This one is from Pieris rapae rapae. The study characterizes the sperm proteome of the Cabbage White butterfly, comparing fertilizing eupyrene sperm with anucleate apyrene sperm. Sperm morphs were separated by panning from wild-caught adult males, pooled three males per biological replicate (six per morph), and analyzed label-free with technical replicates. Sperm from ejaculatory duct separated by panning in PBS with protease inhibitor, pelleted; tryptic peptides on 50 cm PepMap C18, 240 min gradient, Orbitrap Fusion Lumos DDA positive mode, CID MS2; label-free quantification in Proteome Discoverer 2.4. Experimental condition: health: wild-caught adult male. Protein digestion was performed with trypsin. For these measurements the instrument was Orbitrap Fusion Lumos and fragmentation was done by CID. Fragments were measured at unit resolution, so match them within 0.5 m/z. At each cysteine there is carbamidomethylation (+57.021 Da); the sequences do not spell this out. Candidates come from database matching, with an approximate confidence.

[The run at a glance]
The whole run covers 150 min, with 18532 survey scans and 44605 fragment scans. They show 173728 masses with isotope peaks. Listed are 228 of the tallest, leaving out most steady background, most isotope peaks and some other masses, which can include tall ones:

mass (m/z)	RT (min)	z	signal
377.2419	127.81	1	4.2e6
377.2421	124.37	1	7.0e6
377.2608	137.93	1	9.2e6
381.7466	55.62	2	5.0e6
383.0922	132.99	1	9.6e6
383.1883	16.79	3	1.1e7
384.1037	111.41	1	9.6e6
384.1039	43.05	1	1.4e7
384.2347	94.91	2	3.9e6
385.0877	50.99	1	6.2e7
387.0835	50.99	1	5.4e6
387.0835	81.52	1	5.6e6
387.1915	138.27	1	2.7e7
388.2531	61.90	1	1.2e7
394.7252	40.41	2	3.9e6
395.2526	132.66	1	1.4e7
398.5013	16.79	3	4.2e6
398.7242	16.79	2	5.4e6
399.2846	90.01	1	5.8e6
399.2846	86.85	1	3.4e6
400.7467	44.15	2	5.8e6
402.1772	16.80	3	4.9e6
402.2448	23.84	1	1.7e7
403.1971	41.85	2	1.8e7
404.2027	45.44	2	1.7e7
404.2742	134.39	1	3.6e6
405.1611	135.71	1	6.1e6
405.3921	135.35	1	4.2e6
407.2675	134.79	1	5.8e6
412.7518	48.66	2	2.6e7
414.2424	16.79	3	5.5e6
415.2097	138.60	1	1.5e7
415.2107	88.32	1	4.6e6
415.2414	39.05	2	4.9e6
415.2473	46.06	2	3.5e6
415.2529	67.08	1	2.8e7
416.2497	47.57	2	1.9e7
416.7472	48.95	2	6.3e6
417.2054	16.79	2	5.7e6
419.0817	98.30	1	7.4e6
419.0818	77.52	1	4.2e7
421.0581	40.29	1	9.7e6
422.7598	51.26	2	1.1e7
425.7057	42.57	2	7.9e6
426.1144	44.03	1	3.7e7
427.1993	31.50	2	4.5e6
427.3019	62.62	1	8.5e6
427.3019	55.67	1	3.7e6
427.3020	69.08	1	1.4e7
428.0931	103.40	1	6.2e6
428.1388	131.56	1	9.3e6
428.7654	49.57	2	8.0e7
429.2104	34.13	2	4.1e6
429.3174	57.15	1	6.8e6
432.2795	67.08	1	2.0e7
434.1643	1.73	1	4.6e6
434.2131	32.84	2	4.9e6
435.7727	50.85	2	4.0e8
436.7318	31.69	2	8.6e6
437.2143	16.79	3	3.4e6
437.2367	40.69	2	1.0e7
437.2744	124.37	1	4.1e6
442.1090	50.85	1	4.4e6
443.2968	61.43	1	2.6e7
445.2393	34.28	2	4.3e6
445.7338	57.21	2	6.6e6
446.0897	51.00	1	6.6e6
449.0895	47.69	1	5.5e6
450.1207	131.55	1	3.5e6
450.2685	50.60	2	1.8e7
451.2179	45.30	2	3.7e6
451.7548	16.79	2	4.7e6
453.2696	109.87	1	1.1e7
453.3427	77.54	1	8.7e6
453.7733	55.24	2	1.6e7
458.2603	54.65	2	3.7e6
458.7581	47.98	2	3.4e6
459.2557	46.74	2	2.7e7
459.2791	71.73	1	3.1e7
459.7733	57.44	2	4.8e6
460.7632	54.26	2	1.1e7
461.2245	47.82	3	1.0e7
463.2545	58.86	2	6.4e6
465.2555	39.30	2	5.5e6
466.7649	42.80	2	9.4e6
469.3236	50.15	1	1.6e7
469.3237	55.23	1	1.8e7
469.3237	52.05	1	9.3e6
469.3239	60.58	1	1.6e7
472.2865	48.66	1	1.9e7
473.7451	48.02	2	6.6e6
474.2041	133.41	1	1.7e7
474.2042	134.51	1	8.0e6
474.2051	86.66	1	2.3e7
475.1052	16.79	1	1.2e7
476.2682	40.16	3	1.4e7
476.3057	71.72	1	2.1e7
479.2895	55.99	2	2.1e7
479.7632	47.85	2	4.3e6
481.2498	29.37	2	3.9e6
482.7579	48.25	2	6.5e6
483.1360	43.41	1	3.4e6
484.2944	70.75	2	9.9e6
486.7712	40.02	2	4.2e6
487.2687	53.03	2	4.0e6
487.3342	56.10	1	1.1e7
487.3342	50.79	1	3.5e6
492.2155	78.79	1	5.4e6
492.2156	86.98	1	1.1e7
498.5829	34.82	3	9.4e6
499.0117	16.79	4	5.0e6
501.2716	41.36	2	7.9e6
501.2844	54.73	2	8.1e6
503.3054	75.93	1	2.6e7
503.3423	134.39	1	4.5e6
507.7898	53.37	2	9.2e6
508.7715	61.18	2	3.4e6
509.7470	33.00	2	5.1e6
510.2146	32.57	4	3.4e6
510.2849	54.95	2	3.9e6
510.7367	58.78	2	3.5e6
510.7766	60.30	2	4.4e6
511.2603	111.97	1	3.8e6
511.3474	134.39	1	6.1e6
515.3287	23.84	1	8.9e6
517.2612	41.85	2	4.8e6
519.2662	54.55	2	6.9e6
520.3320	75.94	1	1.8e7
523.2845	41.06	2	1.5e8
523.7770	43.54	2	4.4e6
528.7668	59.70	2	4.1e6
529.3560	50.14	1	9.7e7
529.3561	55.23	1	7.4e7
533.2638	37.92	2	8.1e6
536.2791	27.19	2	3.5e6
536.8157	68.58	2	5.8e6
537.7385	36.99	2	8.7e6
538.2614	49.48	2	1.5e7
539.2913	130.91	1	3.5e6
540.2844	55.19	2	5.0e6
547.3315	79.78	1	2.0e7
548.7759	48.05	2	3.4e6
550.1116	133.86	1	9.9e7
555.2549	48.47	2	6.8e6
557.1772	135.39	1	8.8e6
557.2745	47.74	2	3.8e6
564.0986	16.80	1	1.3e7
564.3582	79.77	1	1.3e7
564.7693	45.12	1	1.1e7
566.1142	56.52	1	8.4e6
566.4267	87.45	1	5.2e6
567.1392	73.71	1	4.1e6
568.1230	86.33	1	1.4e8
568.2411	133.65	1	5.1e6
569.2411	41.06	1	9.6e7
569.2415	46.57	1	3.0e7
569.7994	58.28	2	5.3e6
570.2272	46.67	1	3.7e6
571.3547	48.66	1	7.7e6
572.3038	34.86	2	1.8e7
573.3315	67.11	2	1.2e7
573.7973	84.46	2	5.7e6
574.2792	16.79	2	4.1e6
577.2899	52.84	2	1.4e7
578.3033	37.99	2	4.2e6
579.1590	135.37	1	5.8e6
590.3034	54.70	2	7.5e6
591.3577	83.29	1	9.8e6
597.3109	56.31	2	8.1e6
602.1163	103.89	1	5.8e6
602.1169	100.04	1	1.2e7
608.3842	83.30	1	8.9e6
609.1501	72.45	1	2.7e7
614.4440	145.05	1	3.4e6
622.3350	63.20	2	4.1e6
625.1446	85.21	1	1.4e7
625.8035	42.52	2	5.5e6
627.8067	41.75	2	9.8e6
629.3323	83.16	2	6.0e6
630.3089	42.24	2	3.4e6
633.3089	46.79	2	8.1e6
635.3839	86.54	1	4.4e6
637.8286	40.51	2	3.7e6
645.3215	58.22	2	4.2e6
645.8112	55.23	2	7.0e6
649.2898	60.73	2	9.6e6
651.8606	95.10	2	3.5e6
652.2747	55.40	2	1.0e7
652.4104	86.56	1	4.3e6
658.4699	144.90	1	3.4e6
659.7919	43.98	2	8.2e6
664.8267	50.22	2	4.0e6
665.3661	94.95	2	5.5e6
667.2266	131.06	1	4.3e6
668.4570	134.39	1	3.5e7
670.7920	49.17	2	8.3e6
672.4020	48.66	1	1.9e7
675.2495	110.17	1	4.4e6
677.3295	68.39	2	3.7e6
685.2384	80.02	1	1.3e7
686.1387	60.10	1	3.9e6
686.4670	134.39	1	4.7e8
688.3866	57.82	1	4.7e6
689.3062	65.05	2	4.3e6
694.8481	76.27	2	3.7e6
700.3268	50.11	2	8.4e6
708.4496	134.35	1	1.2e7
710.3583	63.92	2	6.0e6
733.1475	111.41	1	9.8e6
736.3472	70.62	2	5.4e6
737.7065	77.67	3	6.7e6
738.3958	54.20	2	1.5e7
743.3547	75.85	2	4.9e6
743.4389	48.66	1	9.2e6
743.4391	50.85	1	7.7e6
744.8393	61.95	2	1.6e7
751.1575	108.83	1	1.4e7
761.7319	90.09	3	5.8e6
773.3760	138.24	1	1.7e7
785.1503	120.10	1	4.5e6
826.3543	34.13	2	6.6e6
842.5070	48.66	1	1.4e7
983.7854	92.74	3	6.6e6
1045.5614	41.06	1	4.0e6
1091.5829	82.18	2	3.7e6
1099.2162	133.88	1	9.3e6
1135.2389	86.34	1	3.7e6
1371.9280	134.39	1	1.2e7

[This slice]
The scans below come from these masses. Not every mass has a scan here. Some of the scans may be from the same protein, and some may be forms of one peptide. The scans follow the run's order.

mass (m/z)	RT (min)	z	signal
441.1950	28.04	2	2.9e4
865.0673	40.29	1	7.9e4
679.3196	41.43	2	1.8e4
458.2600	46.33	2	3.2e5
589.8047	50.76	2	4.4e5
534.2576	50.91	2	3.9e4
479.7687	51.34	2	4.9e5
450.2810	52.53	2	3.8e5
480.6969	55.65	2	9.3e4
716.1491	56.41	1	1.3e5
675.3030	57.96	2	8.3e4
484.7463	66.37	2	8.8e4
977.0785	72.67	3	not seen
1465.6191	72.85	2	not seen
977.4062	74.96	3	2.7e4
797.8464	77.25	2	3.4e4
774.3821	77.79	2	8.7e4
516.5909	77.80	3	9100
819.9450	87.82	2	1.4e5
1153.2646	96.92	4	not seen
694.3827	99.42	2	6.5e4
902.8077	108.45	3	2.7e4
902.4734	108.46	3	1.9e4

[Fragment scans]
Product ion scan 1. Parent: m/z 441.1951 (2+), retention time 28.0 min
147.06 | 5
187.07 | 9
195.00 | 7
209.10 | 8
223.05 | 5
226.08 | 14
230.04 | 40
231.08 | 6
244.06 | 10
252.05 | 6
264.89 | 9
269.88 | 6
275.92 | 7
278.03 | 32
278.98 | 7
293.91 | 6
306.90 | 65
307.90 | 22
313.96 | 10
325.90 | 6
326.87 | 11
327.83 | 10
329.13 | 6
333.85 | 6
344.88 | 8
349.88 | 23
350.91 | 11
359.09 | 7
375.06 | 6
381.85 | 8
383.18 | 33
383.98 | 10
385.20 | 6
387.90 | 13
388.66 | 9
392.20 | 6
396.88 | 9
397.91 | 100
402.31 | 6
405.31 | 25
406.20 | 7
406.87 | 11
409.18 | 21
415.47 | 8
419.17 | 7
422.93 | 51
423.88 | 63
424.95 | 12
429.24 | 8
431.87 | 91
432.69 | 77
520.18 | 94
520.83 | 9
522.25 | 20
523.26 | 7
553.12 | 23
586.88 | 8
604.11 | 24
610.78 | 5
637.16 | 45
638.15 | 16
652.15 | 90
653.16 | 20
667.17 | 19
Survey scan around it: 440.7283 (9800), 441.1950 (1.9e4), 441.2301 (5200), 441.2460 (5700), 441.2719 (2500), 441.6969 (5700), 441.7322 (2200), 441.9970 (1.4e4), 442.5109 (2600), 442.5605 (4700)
Shortlist: unknown

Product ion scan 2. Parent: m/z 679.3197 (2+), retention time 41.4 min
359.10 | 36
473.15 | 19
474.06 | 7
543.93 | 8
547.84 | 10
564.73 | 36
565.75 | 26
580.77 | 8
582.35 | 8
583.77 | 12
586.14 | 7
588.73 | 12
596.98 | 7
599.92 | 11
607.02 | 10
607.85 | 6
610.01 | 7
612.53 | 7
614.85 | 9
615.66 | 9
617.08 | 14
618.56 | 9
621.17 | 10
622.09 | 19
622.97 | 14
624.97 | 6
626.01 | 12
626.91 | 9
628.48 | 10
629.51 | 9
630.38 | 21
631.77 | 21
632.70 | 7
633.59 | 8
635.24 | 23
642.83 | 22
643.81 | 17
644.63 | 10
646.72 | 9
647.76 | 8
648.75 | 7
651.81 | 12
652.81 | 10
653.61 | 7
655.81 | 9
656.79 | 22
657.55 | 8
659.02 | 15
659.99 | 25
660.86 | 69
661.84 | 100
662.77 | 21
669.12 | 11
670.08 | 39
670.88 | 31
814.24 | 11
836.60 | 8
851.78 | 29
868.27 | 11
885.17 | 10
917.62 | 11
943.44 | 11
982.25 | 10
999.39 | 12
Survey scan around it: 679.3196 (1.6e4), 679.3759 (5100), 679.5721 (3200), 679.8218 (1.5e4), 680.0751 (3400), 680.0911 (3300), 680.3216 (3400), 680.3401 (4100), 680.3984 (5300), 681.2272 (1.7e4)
Shortlist:
- GDIEENNINPSR	0.90
From: Collagen IV NC1 domain-containing protein (PMACD_LOCUS1311, A0A821M561, Pieris macdunnoughi)
Peak identities:
y(3)	359.10
y(4)	473.15
y(4) isotope	474.06
y(5)	586.14
precursor-H2O²⁺	670.08
y(7)	814.24
b(8)-NH3	868.27
b(8)	885.17
y(8)	943.44
b(9)-NH3	982.25
b(9)	999.39

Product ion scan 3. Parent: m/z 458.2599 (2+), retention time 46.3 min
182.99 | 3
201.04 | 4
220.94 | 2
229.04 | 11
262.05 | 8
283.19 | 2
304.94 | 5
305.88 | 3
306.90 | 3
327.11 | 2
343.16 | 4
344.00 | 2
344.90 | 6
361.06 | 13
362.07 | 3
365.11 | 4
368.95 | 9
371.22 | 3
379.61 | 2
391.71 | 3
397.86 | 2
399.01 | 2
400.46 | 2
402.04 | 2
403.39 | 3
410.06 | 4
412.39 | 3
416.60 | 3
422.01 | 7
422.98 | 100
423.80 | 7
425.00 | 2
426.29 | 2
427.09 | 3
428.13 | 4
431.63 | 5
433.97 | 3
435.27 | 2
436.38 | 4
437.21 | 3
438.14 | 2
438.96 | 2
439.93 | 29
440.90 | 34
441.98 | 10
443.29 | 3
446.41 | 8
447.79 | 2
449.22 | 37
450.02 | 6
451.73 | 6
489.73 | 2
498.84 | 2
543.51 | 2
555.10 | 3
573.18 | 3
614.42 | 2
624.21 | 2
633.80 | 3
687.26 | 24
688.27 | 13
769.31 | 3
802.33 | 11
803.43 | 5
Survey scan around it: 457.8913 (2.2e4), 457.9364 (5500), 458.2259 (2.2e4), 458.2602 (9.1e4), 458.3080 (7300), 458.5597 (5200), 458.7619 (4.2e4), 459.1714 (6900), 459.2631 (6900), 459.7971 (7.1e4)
Shortlist:
- IDNIVVDK	0.98
From: Methionine-rich storage protein (PMACD_LOCUS13816, A0A821WXE3, Pieris macdunnoughi)
Peak identities:
a(2)	201.04
b(2)	229.04
y(2)	262.05
y(3)	361.06
y(3) isotope	362.07
a(4)	428.13
precursor-H2O²⁺	449.22
y(5)	573.18
y(6)	687.26
y(6) isotope	688.27
b(7)	769.31
y(7)	802.33
y(7) isotope	803.43

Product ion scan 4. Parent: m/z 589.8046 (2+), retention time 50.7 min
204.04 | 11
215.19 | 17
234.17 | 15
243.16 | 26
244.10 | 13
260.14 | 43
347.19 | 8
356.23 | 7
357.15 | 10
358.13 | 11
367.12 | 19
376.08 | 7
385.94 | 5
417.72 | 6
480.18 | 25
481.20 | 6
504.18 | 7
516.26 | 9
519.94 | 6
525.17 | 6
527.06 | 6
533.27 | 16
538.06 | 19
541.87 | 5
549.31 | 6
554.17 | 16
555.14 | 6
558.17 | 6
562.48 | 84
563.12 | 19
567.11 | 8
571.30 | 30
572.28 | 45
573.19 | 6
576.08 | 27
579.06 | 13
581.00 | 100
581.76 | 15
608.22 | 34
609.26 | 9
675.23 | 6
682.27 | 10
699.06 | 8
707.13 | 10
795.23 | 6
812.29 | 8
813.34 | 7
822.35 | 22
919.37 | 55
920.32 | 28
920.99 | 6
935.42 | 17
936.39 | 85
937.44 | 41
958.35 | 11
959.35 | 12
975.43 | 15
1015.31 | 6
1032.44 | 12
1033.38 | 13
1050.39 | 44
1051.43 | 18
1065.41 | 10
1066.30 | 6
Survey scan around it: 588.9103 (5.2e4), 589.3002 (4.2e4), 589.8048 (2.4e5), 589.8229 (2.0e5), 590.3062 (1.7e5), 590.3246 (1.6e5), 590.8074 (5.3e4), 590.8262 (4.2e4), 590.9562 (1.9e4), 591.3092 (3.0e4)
Shortlist:
- IEDNVQLYGK	0.99
From: Methionine-rich storage protein (PMACD_LOCUS13816, A0A821WXE3, Pieris macdunnoughi)
Peak identities:
y(2)	204.04
a(2)	215.19
b(2)	243.16
b(3)	358.13
y(3)	367.12
y(4)	480.18
y(4) isotope	481.20
y(9)²⁺	533.27
b(5)-NH3	554.17
b(5)-NH3 isotope	555.14
b(5)	571.30
precursor-H2O²⁺	581.00
y(5)	608.22
y(5) isotope	609.26
b(6)-NH3	682.27
b(7)-NH3	795.23
b(7)	812.29
y(8)-NH3	919.37
y(8)-NH3 isotope	920.32
y(8)	936.39
y(8) isotope	937.44
b(8)-NH3	958.35
b(8)	975.43
b(9)-NH3	1015.31
b(9)	1032.44
y(9)	1065.41
y(9) isotope	1066.30

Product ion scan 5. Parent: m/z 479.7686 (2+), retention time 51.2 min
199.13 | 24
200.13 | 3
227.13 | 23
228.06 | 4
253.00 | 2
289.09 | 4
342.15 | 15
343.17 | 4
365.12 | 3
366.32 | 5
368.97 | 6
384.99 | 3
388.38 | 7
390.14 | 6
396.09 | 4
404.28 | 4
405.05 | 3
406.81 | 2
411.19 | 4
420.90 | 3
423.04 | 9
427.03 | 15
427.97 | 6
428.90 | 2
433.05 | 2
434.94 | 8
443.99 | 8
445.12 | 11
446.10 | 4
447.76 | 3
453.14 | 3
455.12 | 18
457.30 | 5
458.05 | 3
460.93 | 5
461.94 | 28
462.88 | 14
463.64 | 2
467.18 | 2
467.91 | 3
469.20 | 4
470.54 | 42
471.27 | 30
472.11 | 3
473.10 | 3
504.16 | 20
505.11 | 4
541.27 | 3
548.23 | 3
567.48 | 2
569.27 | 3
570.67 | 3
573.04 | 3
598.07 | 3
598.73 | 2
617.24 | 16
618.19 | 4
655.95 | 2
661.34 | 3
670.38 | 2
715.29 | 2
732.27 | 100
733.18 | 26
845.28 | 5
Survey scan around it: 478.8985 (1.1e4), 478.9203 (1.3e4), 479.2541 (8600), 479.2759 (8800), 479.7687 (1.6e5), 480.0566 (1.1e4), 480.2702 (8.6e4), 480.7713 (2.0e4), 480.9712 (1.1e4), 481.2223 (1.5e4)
Shortlist:
- LIDINTNR	0.99
From: Methionine-rich storage protein (PMACD_LOCUS13816, A0A821WXE3, Pieris macdunnoughi)
Peak identities:
a(2)	199.13
b(2)	227.13
y(2)	289.09
b(3)	342.15
y(3)	390.14
y(7)²⁺	423.04
b(4)	455.12
precursor-H2O²⁺	470.54
y(4)	504.16
y(4) isotope	505.11
a(5)	541.27
b(5)	569.27
y(5)	617.24
y(5) isotope	618.19
b(6)	670.38
y(6)-NH3	715.29
y(6)	732.27
y(6) isotope	733.18
y(7)	845.28

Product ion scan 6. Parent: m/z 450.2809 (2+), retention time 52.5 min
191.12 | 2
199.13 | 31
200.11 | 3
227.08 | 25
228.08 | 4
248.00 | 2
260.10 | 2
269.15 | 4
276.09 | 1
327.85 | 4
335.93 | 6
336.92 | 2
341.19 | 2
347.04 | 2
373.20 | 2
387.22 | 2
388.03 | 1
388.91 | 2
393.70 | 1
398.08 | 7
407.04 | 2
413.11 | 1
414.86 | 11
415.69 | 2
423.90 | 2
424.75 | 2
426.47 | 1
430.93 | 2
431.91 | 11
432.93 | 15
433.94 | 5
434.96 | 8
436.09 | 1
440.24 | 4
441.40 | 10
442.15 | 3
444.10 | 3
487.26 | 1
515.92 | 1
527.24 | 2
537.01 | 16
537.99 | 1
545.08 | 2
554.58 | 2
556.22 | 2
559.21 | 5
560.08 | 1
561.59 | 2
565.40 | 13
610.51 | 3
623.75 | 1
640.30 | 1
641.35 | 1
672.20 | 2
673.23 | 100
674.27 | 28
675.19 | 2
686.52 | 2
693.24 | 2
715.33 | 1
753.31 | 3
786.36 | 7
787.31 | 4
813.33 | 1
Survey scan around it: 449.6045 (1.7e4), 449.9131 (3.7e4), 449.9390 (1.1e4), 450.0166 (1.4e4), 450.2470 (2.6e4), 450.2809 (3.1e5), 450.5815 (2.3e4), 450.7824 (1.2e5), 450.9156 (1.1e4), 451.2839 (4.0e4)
Shortlist:
- IINDAIIK	0.95
From: Methionine-rich storage protein (PMACD_LOCUS13816, A0A821WXE3, Pieris macdunnoughi)
Peak identities:
a(2)	199.13
b(2)	227.08
y(2)	260.10
precursor-H2O²⁺	441.40
y(5)	559.21
y(5) isotope	560.08
y(6)	673.23
y(6) isotope	674.27
b(7)	753.31
y(7)	786.36
y(7) isotope	787.31

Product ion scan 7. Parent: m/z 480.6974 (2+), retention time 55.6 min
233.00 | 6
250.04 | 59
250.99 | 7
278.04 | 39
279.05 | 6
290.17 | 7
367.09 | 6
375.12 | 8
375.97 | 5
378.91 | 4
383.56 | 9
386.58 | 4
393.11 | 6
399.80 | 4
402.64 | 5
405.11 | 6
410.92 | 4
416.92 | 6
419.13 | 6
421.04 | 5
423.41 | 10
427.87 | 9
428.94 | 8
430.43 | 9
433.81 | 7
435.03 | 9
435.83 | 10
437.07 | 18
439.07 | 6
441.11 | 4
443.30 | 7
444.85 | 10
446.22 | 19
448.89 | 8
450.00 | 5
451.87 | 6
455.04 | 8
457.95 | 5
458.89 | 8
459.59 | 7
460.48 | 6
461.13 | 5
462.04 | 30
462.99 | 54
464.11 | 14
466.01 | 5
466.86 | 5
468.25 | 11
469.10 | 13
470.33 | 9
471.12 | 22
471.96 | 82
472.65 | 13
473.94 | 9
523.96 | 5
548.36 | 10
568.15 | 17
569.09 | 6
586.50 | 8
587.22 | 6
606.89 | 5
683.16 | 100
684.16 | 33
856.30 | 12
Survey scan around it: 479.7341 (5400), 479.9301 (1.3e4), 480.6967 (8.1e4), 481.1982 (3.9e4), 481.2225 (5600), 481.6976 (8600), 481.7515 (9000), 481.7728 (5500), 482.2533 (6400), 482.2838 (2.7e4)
Shortlist:
- NYDMFDR	0.98
From: Methionine-rich storage protein (PMACD_LOCUS13816, A0A821WXE3, Pieris macdunnoughi)
Peak identities:
a(2)	250.04
b(2)	278.04
y(2)	290.17
b(3)-H2O	375.12
b(3)	393.11
y(3)-H2O	419.13
y(3)	437.07
precursor-H2O²⁺	471.96
b(4)	523.96
y(4)	568.15
y(4) isotope	569.09
y(5)	683.16
y(5) isotope	684.16

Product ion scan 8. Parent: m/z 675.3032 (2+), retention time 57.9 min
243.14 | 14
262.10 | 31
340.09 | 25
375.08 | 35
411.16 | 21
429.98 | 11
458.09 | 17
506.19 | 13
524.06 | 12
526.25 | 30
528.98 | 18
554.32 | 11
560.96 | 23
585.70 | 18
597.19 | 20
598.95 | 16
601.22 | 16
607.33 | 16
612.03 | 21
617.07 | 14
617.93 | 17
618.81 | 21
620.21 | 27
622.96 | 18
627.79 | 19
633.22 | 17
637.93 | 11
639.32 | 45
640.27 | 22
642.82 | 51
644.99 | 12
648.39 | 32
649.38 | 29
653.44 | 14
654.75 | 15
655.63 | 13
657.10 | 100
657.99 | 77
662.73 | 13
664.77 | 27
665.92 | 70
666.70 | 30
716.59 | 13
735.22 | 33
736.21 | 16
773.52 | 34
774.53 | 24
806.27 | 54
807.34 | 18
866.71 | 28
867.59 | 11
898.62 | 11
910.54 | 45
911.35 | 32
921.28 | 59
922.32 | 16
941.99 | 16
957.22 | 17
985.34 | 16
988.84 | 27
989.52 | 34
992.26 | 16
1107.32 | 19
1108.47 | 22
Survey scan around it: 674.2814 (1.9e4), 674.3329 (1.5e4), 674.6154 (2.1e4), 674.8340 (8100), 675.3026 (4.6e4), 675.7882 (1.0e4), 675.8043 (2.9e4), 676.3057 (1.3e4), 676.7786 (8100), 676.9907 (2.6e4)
Shortlist:
- EIDADADNMLSR	0.99
From: peptidylprolyl isomerase (A0A220K8J7, Pieris rapae)
Peak identities:
b(2)	243.14
y(2)	262.10
b(3)-H2O	340.09
y(3)	375.08
b(4)-H2O	411.16
y(4)	506.19
y(10)²⁺	554.32
b(6)-H2O	597.19
y(5)	620.21
precursor-H2O²⁺	665.92
y(6)	735.22
y(6) isotope	736.21
y(7)	806.27
y(7) isotope	807.34
y(8)	921.28
y(8) isotope	922.32
b(9)-H2O	957.22
y(9)	992.26
y(10)	1107.32

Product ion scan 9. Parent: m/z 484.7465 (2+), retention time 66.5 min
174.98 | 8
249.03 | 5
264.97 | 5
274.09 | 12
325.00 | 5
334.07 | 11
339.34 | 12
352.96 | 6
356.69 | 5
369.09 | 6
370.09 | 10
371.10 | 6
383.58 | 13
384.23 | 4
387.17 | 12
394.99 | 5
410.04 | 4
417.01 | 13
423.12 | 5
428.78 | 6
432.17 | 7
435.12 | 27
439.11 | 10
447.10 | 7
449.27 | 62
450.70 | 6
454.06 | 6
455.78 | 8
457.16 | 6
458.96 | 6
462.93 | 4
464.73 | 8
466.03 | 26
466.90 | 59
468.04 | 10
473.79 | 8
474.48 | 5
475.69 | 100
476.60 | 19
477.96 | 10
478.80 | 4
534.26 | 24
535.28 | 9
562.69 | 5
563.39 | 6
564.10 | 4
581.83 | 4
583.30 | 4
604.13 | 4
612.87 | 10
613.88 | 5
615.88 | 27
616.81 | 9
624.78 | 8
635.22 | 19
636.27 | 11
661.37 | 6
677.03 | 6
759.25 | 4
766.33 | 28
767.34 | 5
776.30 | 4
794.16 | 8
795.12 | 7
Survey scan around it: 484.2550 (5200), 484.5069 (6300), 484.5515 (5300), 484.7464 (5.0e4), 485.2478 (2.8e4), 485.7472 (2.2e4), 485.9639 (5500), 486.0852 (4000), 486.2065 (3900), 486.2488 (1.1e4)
Shortlist:
- SDMTFLVR	0.99
From: Methionine-rich storage protein (PMACD_LOCUS13816, A0A821WXE3, Pieris macdunnoughi)
Peak identities:
a(2) or y(1)	174.98
y(2)	274.09
b(3)	334.07
y(3)-NH3	370.09
y(6)²⁺	383.58
y(3)	387.17
b(4)-H2O	417.01
b(4)	435.12
precursor-H2O²⁺	475.69
y(4)	534.26
y(4) isotope	535.28
b(5)-H2O	564.10
y(5)	635.22
y(6)	766.33
y(6) isotope	767.34
b(7)-H2O	776.30

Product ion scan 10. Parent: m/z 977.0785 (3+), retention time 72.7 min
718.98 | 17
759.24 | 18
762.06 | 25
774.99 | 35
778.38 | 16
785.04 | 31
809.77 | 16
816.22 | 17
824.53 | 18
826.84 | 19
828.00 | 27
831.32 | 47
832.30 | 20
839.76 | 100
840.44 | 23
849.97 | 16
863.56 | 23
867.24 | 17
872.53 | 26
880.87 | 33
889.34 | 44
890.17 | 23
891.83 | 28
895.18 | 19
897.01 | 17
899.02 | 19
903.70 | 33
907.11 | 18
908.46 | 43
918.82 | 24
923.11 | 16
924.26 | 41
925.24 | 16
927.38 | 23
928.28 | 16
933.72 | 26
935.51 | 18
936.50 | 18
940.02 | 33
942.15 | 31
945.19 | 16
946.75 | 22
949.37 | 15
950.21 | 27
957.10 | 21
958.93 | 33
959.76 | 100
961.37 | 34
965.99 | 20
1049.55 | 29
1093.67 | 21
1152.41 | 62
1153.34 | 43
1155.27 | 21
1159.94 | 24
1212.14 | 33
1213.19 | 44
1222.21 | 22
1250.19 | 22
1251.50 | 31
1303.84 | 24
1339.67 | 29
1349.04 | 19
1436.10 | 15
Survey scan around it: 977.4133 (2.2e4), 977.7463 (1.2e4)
Shortlist:
- IDCNGCLCQESNNLVCEENLCLSK	0.60
From: Pacifastin domain-containing protein (PMACD_LOCUS7788, A0A821SNR5, Pieris macdunnoughi), if the peptide is right
Peak identities:
b(14)²⁺	839.76
y(7)	863.56
b(15)²⁺	889.34
y(9)	1152.41
y(9) isotope	1153.34
b(20)²⁺	1212.14
y(10)	1251.50

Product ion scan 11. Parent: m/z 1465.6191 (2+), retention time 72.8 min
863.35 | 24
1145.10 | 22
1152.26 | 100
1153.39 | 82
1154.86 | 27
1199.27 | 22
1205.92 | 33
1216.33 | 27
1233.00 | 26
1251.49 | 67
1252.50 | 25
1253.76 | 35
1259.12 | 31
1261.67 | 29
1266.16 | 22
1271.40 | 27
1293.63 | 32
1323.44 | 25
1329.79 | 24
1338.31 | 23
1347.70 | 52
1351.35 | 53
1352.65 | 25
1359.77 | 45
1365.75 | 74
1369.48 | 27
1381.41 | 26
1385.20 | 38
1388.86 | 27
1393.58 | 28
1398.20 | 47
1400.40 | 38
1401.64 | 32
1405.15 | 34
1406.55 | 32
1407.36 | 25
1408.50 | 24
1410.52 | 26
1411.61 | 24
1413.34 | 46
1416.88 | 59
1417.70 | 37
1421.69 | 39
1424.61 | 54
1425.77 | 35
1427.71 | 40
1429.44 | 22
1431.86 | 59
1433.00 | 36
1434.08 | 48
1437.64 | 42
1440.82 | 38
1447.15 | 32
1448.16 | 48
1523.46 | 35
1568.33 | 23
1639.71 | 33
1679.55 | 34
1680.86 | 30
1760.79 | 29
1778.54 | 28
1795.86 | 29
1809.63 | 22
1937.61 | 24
Shortlist:
- IDCNGCLCQESN[+0.9840]NLVCEENLCLSK	0.35
- IDCNGCLCQESNN[+0.9840]LVCEENLCLSK	0.25
- IDCNGCLCQESNNLVCEENLCLSK at M+1	0.10
The extra dalton could be deamidation or an isotope peak.
From: Pacifastin domain-containing protein (PMACD_LOCUS7788, A0A821SNR5, Pieris macdunnoughi), if the peptide is right
Peak identities (top candidate):
y(7)	863.35
y(9)	1152.26
y(9) isotope	1153.39
y(10)	1251.49
y(10) isotope	1252.50
y(21)²⁺	1271.40
b(14)	1679.55
y(14)	1680.86
b(15)-H2O	1760.79
b(15)	1778.54
y(15)	1809.63
y(16)	1937.61

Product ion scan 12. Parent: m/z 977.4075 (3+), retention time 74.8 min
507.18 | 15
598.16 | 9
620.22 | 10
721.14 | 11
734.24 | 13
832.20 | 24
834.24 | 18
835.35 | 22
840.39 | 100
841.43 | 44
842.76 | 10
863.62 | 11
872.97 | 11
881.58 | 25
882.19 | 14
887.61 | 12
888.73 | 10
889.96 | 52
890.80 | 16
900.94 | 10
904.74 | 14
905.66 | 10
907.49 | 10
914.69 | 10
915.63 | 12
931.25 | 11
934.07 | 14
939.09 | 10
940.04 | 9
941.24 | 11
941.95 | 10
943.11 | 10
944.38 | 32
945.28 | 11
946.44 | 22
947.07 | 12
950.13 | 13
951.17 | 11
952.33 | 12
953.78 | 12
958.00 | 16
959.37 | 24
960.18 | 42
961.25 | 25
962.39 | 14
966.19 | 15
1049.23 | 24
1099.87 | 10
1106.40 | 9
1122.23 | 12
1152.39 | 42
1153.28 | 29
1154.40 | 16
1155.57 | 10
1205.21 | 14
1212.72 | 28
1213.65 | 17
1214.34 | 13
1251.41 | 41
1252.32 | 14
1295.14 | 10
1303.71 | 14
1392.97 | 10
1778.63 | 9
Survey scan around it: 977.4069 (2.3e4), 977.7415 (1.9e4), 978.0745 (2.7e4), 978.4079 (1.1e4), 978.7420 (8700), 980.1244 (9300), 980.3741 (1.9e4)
Shortlist:
- IDCN[+0.9840]GCLCQESNNLVCEENLCLSK	0.80
From: Pacifastin domain-containing protein (PMACD_LOCUS7788, A0A821SNR5, Pieris macdunnoughi), if the peptide is right
Peak identities:
y(4)	507.18
y(5)	620.22
b(6)	721.14
y(6)	734.24
b(7)	834.24
b(14)²⁺ or y(14)²⁺	840.39
b(15)²⁺	889.96
y(15)²⁺	904.74
y(17)²⁺	1049.23
b(9)	1122.23
y(9)	1152.39
y(9) isotope	1153.28
b(20)²⁺	1212.72
b(10) or y(10)	1251.41
b(23)²⁺	1392.97
b(15)	1778.63

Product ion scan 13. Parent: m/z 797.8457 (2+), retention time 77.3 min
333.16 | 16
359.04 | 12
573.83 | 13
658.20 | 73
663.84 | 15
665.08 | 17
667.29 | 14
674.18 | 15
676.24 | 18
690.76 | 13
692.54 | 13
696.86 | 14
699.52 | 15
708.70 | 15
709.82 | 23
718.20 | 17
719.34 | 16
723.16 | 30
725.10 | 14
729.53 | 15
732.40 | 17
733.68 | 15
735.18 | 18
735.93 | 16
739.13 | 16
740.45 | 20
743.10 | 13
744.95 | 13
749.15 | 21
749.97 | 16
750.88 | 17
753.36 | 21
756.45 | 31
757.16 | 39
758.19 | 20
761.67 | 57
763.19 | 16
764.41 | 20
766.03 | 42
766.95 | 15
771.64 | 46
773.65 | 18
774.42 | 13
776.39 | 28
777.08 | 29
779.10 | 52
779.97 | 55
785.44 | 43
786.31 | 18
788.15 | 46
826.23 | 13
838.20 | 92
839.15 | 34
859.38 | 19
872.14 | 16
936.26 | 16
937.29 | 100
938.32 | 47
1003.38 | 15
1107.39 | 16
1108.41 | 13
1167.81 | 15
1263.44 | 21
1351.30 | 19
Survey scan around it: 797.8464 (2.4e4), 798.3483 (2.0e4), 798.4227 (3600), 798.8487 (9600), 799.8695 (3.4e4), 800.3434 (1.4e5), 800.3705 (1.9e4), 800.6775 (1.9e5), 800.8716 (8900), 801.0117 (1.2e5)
Shortlist:
- GWDEGLVDMCVGEK	0.99
From: peptidylprolyl isomerase (A0A220K8J7, Pieris rapae)
Peak identities:
y(3)	333.16
b(3)	359.04
b(6)	658.20
y(12)²⁺	676.24
y(6)	723.16
b(7)-H2O	739.13
b(7)	757.16
b(7) isotope	758.19
y(7)	838.20
y(7) isotope	839.15
b(8)	872.14
y(8)	937.29
y(8) isotope	938.32
b(9)	1003.38
y(10)	1107.39
y(10) isotope	1108.41

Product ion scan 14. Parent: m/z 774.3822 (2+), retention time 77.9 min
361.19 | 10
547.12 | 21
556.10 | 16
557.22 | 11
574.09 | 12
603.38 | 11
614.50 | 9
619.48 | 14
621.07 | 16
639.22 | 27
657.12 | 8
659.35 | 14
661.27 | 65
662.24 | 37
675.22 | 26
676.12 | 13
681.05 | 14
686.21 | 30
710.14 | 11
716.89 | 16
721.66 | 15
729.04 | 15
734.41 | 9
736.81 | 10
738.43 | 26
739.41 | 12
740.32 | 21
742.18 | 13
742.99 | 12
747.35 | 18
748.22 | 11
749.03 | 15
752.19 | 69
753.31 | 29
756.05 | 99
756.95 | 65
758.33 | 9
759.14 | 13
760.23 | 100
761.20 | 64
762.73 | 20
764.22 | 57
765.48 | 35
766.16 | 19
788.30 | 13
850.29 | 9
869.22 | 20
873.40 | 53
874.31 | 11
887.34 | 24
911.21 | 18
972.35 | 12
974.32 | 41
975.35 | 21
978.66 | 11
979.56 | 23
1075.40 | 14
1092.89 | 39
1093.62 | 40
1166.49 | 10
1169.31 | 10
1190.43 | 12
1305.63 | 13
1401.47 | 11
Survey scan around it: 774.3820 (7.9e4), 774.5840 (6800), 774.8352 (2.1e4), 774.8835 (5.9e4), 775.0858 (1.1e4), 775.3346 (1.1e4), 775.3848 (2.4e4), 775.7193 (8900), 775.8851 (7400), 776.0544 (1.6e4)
Shortlist:
- ELDDTTIVNWDVK	0.99
From: Methionine-rich storage protein (PMACD_LOCUS13816, A0A821WXE3, Pieris macdunnoughi)
Peak identities:
y(3)	361.19
y(4)	547.12
b(5)-H2O	556.10
b(5)	574.09
b(6)-H2O	657.12
y(5)	661.27
y(5) isotope	662.24
b(6)	675.22
b(6) isotope	676.12
y(6)	760.23
y(6) isotope	761.20
precursor-H2O²⁺	765.48
b(7)	788.30
y(7)	873.40
y(7) isotope	874.31
b(8)	887.34
y(8)	974.32
y(8) isotope	975.35
y(9)	1075.40
y(10)	1190.43
y(11)	1305.63
b(12)	1401.47

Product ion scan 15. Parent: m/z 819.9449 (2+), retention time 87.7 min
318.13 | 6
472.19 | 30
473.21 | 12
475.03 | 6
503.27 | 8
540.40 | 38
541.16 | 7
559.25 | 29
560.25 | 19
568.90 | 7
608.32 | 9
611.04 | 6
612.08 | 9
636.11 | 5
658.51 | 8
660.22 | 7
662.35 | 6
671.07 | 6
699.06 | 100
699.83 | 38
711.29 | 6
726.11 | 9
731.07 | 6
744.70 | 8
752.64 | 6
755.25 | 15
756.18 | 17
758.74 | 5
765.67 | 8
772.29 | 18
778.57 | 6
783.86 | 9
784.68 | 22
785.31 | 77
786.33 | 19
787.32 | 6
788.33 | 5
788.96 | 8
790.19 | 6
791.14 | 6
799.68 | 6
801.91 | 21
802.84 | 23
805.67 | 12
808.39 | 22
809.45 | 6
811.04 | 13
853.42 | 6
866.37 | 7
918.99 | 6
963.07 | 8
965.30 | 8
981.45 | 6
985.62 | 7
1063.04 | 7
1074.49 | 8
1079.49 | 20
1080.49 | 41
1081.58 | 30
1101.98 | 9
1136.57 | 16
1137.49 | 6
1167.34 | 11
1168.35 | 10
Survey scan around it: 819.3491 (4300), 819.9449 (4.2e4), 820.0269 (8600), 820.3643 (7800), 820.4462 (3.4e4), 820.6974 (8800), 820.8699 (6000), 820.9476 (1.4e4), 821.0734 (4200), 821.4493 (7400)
Shortlist:
- [+42.0106]-SLPYGPPVQVSPSIR	0.99
From: ATP synthase F(0) complex subunit e, mitochondrial (PIBRA_LOCUS11684, A0A9P0TUT7, Pieris brassicae)
Peak identities:
y(4)	472.19
y(4) isotope	473.21
b(4)	503.27
y(10)²⁺	540.40
y(5)	559.25
y(11)²⁺	568.90
y(6)	658.51
y(13)²⁺	699.06
y(7)	786.33
y(7) isotope	787.32
precursor-H2O²⁺	811.04
b(8)	853.42
b(9)	981.45
y(10)	1079.49
b(10)	1080.49
b(10) isotope	1081.58
y(11)	1136.57
y(11) isotope	1137.49

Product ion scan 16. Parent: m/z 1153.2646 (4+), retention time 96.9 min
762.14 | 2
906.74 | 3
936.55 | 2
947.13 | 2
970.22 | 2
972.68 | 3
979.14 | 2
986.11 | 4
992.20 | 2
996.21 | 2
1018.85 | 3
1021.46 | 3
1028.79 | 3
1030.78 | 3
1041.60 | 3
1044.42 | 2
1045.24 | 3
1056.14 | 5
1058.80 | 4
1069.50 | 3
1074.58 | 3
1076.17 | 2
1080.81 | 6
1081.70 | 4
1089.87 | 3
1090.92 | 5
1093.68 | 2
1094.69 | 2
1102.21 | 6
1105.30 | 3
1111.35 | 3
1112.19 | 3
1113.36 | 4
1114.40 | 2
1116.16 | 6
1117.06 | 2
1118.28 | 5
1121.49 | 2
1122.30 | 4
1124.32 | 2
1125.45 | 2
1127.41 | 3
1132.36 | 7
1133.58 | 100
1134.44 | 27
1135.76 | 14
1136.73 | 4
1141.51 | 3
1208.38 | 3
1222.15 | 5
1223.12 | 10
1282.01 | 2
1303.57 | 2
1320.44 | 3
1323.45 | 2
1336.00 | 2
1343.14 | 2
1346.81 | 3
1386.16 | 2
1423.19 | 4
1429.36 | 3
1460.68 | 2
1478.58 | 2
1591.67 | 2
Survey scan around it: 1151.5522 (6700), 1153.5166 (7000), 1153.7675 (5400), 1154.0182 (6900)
Shortlist:
- MPLALNPDEEKCVPGTMYTVQCNQCYCQLDSTLRCTQK at M+1	0.55
From: Pacifastin domain-containing protein (PMACD_LOCUS7788, A0A821SNR5, Pieris macdunnoughi), if the peptide is right
Peak identities: none made

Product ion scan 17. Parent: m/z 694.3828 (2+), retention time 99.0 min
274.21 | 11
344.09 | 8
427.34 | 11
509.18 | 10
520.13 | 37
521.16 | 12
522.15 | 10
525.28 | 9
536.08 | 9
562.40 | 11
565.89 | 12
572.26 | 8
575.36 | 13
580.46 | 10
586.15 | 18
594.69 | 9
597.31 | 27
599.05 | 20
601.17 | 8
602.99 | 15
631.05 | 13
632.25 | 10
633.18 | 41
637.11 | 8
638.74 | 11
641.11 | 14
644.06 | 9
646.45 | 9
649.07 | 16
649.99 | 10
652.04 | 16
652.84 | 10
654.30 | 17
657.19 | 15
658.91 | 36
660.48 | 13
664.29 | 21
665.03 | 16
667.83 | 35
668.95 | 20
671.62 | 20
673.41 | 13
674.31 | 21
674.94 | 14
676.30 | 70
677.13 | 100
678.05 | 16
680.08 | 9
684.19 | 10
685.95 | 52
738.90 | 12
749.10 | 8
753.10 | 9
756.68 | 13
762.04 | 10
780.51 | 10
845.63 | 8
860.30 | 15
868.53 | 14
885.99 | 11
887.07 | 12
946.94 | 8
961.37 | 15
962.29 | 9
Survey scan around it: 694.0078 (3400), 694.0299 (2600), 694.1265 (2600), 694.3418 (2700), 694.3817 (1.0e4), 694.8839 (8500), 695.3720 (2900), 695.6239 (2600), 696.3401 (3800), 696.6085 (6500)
Shortlist:
- AIEITNLIDMVR	0.98
From: Uncharacterized protein (PMACD_LOCUS14860, A0A821XIH1, Pieris macdunnoughi)
Peak identities:
y(2)	274.21
y(4)	520.13
y(4) isotope	521.16
y(5)	633.18
y(11)²⁺	658.91
y(7)	860.30
y(8)	961.37
y(8) isotope	962.29

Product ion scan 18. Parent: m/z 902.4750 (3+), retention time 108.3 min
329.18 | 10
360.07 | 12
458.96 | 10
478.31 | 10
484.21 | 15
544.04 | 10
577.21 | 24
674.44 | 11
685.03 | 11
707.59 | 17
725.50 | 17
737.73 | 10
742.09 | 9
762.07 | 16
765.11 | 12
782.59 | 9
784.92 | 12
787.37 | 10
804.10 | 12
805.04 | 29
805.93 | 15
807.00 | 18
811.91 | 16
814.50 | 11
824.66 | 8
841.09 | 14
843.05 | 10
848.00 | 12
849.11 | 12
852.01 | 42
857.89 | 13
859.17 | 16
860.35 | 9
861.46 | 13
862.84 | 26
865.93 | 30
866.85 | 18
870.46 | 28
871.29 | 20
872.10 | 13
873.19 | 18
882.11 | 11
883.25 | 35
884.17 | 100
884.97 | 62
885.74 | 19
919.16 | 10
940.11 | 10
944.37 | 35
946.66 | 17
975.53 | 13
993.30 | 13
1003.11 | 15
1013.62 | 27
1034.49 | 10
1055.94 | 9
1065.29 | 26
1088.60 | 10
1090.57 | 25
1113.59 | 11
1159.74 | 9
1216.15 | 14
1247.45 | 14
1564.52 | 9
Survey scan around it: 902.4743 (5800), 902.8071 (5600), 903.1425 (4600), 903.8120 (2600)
Shortlist:
- NTFDVPVGYSGQELGTAVGLAAVALGAK	0.80
From: N-acetylneuraminate-9-phosphate synthase (PIBRA_LOCUS7605, A0A9P0TJC6, Pieris brassicae), if the peptide is right
Peak identities:
b(4)	478.31
b(5)	577.21
b(6)	674.44
y(17)²⁺	784.92
y(10)	870.46
y(10) isotope	871.29
b(9)-H2O	975.53
b(9)	993.30
y(23)²⁺	1065.29
b(24)²⁺	1159.74
b(25)²⁺	1216.15

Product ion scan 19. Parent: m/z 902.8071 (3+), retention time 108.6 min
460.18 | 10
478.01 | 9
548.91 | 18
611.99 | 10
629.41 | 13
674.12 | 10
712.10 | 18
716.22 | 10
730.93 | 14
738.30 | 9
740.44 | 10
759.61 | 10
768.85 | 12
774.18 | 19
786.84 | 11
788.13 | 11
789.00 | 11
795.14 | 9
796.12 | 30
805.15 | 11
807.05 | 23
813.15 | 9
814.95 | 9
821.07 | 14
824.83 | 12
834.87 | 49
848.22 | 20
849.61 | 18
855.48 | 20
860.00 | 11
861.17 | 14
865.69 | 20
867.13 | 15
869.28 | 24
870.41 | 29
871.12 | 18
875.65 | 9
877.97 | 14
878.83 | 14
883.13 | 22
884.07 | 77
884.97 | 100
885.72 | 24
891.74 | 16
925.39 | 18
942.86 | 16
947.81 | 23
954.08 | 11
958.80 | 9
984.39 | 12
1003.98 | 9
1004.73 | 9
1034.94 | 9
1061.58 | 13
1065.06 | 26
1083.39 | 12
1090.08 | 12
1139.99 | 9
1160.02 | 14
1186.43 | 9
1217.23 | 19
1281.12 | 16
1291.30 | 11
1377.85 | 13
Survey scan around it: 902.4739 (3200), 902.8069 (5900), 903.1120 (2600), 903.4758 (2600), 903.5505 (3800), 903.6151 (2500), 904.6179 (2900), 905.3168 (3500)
Shortlist:
- NTFDVPVGYSGQELGTAVGLAAVALGAK at M+1	0.30
- N[+0.9840]TFDVPVGYSGQELGTAVGLAAVALGAK	0.15
- NTFDVPVGYSGQ[+0.9840]ELGTAVGLAAVALGAK	0.05
The extra dalton could be deamidation or an isotope peak.
From: N-acetylneuraminate-9-phosphate synthase (PIBRA_LOCUS7605, A0A9P0TJC6, Pieris brassicae), if the peptide is right
Peak identities (top candidate):
b(4)-H2O	460.18
b(4)	478.01
y(7)	629.41
b(6)	674.12
y(10)	870.41
y(23)²⁺	1065.06

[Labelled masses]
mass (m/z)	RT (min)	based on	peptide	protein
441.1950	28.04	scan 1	unassigned	-
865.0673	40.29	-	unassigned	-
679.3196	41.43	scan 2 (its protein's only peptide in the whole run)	GDIEENNINPSR	Collagen IV NC1 domain-containing protein (A0A821M561) (rests on one peptide)
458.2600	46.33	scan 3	IDNIVVDK	Methionine-rich storage protein (A0A821WXE3)
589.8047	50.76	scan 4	IEDNVQLYGK	Methionine-rich storage protein (A0A821WXE3)
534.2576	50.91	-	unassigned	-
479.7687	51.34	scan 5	LIDINTNR	Methionine-rich storage protein (A0A821WXE3)
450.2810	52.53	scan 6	IINDAIIK	Methionine-rich storage protein (A0A821WXE3)
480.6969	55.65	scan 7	NYDMFDR	Methionine-rich storage protein (A0A821WXE3)
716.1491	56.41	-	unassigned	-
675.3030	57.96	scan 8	EIDADADNMLSR	peptidylprolyl isomerase (A0A220K8J7)
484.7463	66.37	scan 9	SDMTFLVR	Methionine-rich storage protein (A0A821WXE3)
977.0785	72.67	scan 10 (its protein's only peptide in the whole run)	IDCNGCLCQESNNLVCEENLCLSK (uncertain)	Pacifastin domain-containing protein (A0A821SNR5), if the peptide is right (rests on one peptide)
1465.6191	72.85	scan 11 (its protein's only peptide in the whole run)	IDCNGCLCQESN[+0.9840]NLVCEENLCLSK (only a guess)	Pacifastin domain-containing protein (A0A821SNR5), if the peptide is right (rests on one peptide)
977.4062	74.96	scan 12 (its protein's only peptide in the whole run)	IDCN[+0.9840]GCLCQESNNLVCEENLCLSK (uncertain)	Pacifastin domain-containing protein (A0A821SNR5), if the peptide is right (rests on one peptide)
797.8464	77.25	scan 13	GWDEGLVDMCVGEK	peptidylprolyl isomerase (A0A220K8J7)
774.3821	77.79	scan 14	ELDDTTIVNWDVK	Methionine-rich storage protein (A0A821WXE3)
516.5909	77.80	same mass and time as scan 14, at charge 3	ELDDTTIVNWDVK	Methionine-rich storage protein (A0A821WXE3)
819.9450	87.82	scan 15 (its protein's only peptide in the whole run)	[+42.0106]-SLPYGPPVQVSPSIR	ATP synthase F(0) complex subunit e, mitochondrial (A0A9P0TUT7) (rests on one peptide)
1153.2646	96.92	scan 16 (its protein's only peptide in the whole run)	MPLALNPDEEKCVPGTMYTVQCNQCYCQLDSTLRCTQK at M+1 (uncertain)	Pacifastin domain-containing protein (A0A821SNR5), if the peptide is right (rests on one peptide)
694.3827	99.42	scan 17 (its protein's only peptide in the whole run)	AIEITNLIDMVR	Uncharacterized protein (A0A821XIH1) (rests on one peptide)
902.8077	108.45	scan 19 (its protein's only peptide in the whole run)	NTFDVPVGYSGQELGTAVGLAAVALGAK at M+1 (only a guess)	N-acetylneuraminate-9-phosphate synthase (A0A9P0TJC6), if the peptide is right (rests on one peptide)
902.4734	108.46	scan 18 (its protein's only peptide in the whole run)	NTFDVPVGYSGQELGTAVGLAAVALGAK (uncertain)	N-acetylneuraminate-9-phosphate synthase (A0A9P0TJC6), if the peptide is right (rests on one peptide)

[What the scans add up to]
- Scans 3, 4, 5, 6, 7, 9 and 14: 7 peptides of Methionine-rich storage protein (PMACD_LOCUS13816, A0A821WXE3, Pieris macdunnoughi). These scans cover residues 19-31, 62-71, 338-345, 460-467, 495-502, 541-548 and 716-722 of its 747 residues.
- Scans 8 and 13: 2 peptides of peptidylprolyl isomerase (A0A220K8J7, Pieris rapae). These scans cover residues 83-96 and 143-154 of its 216 residues.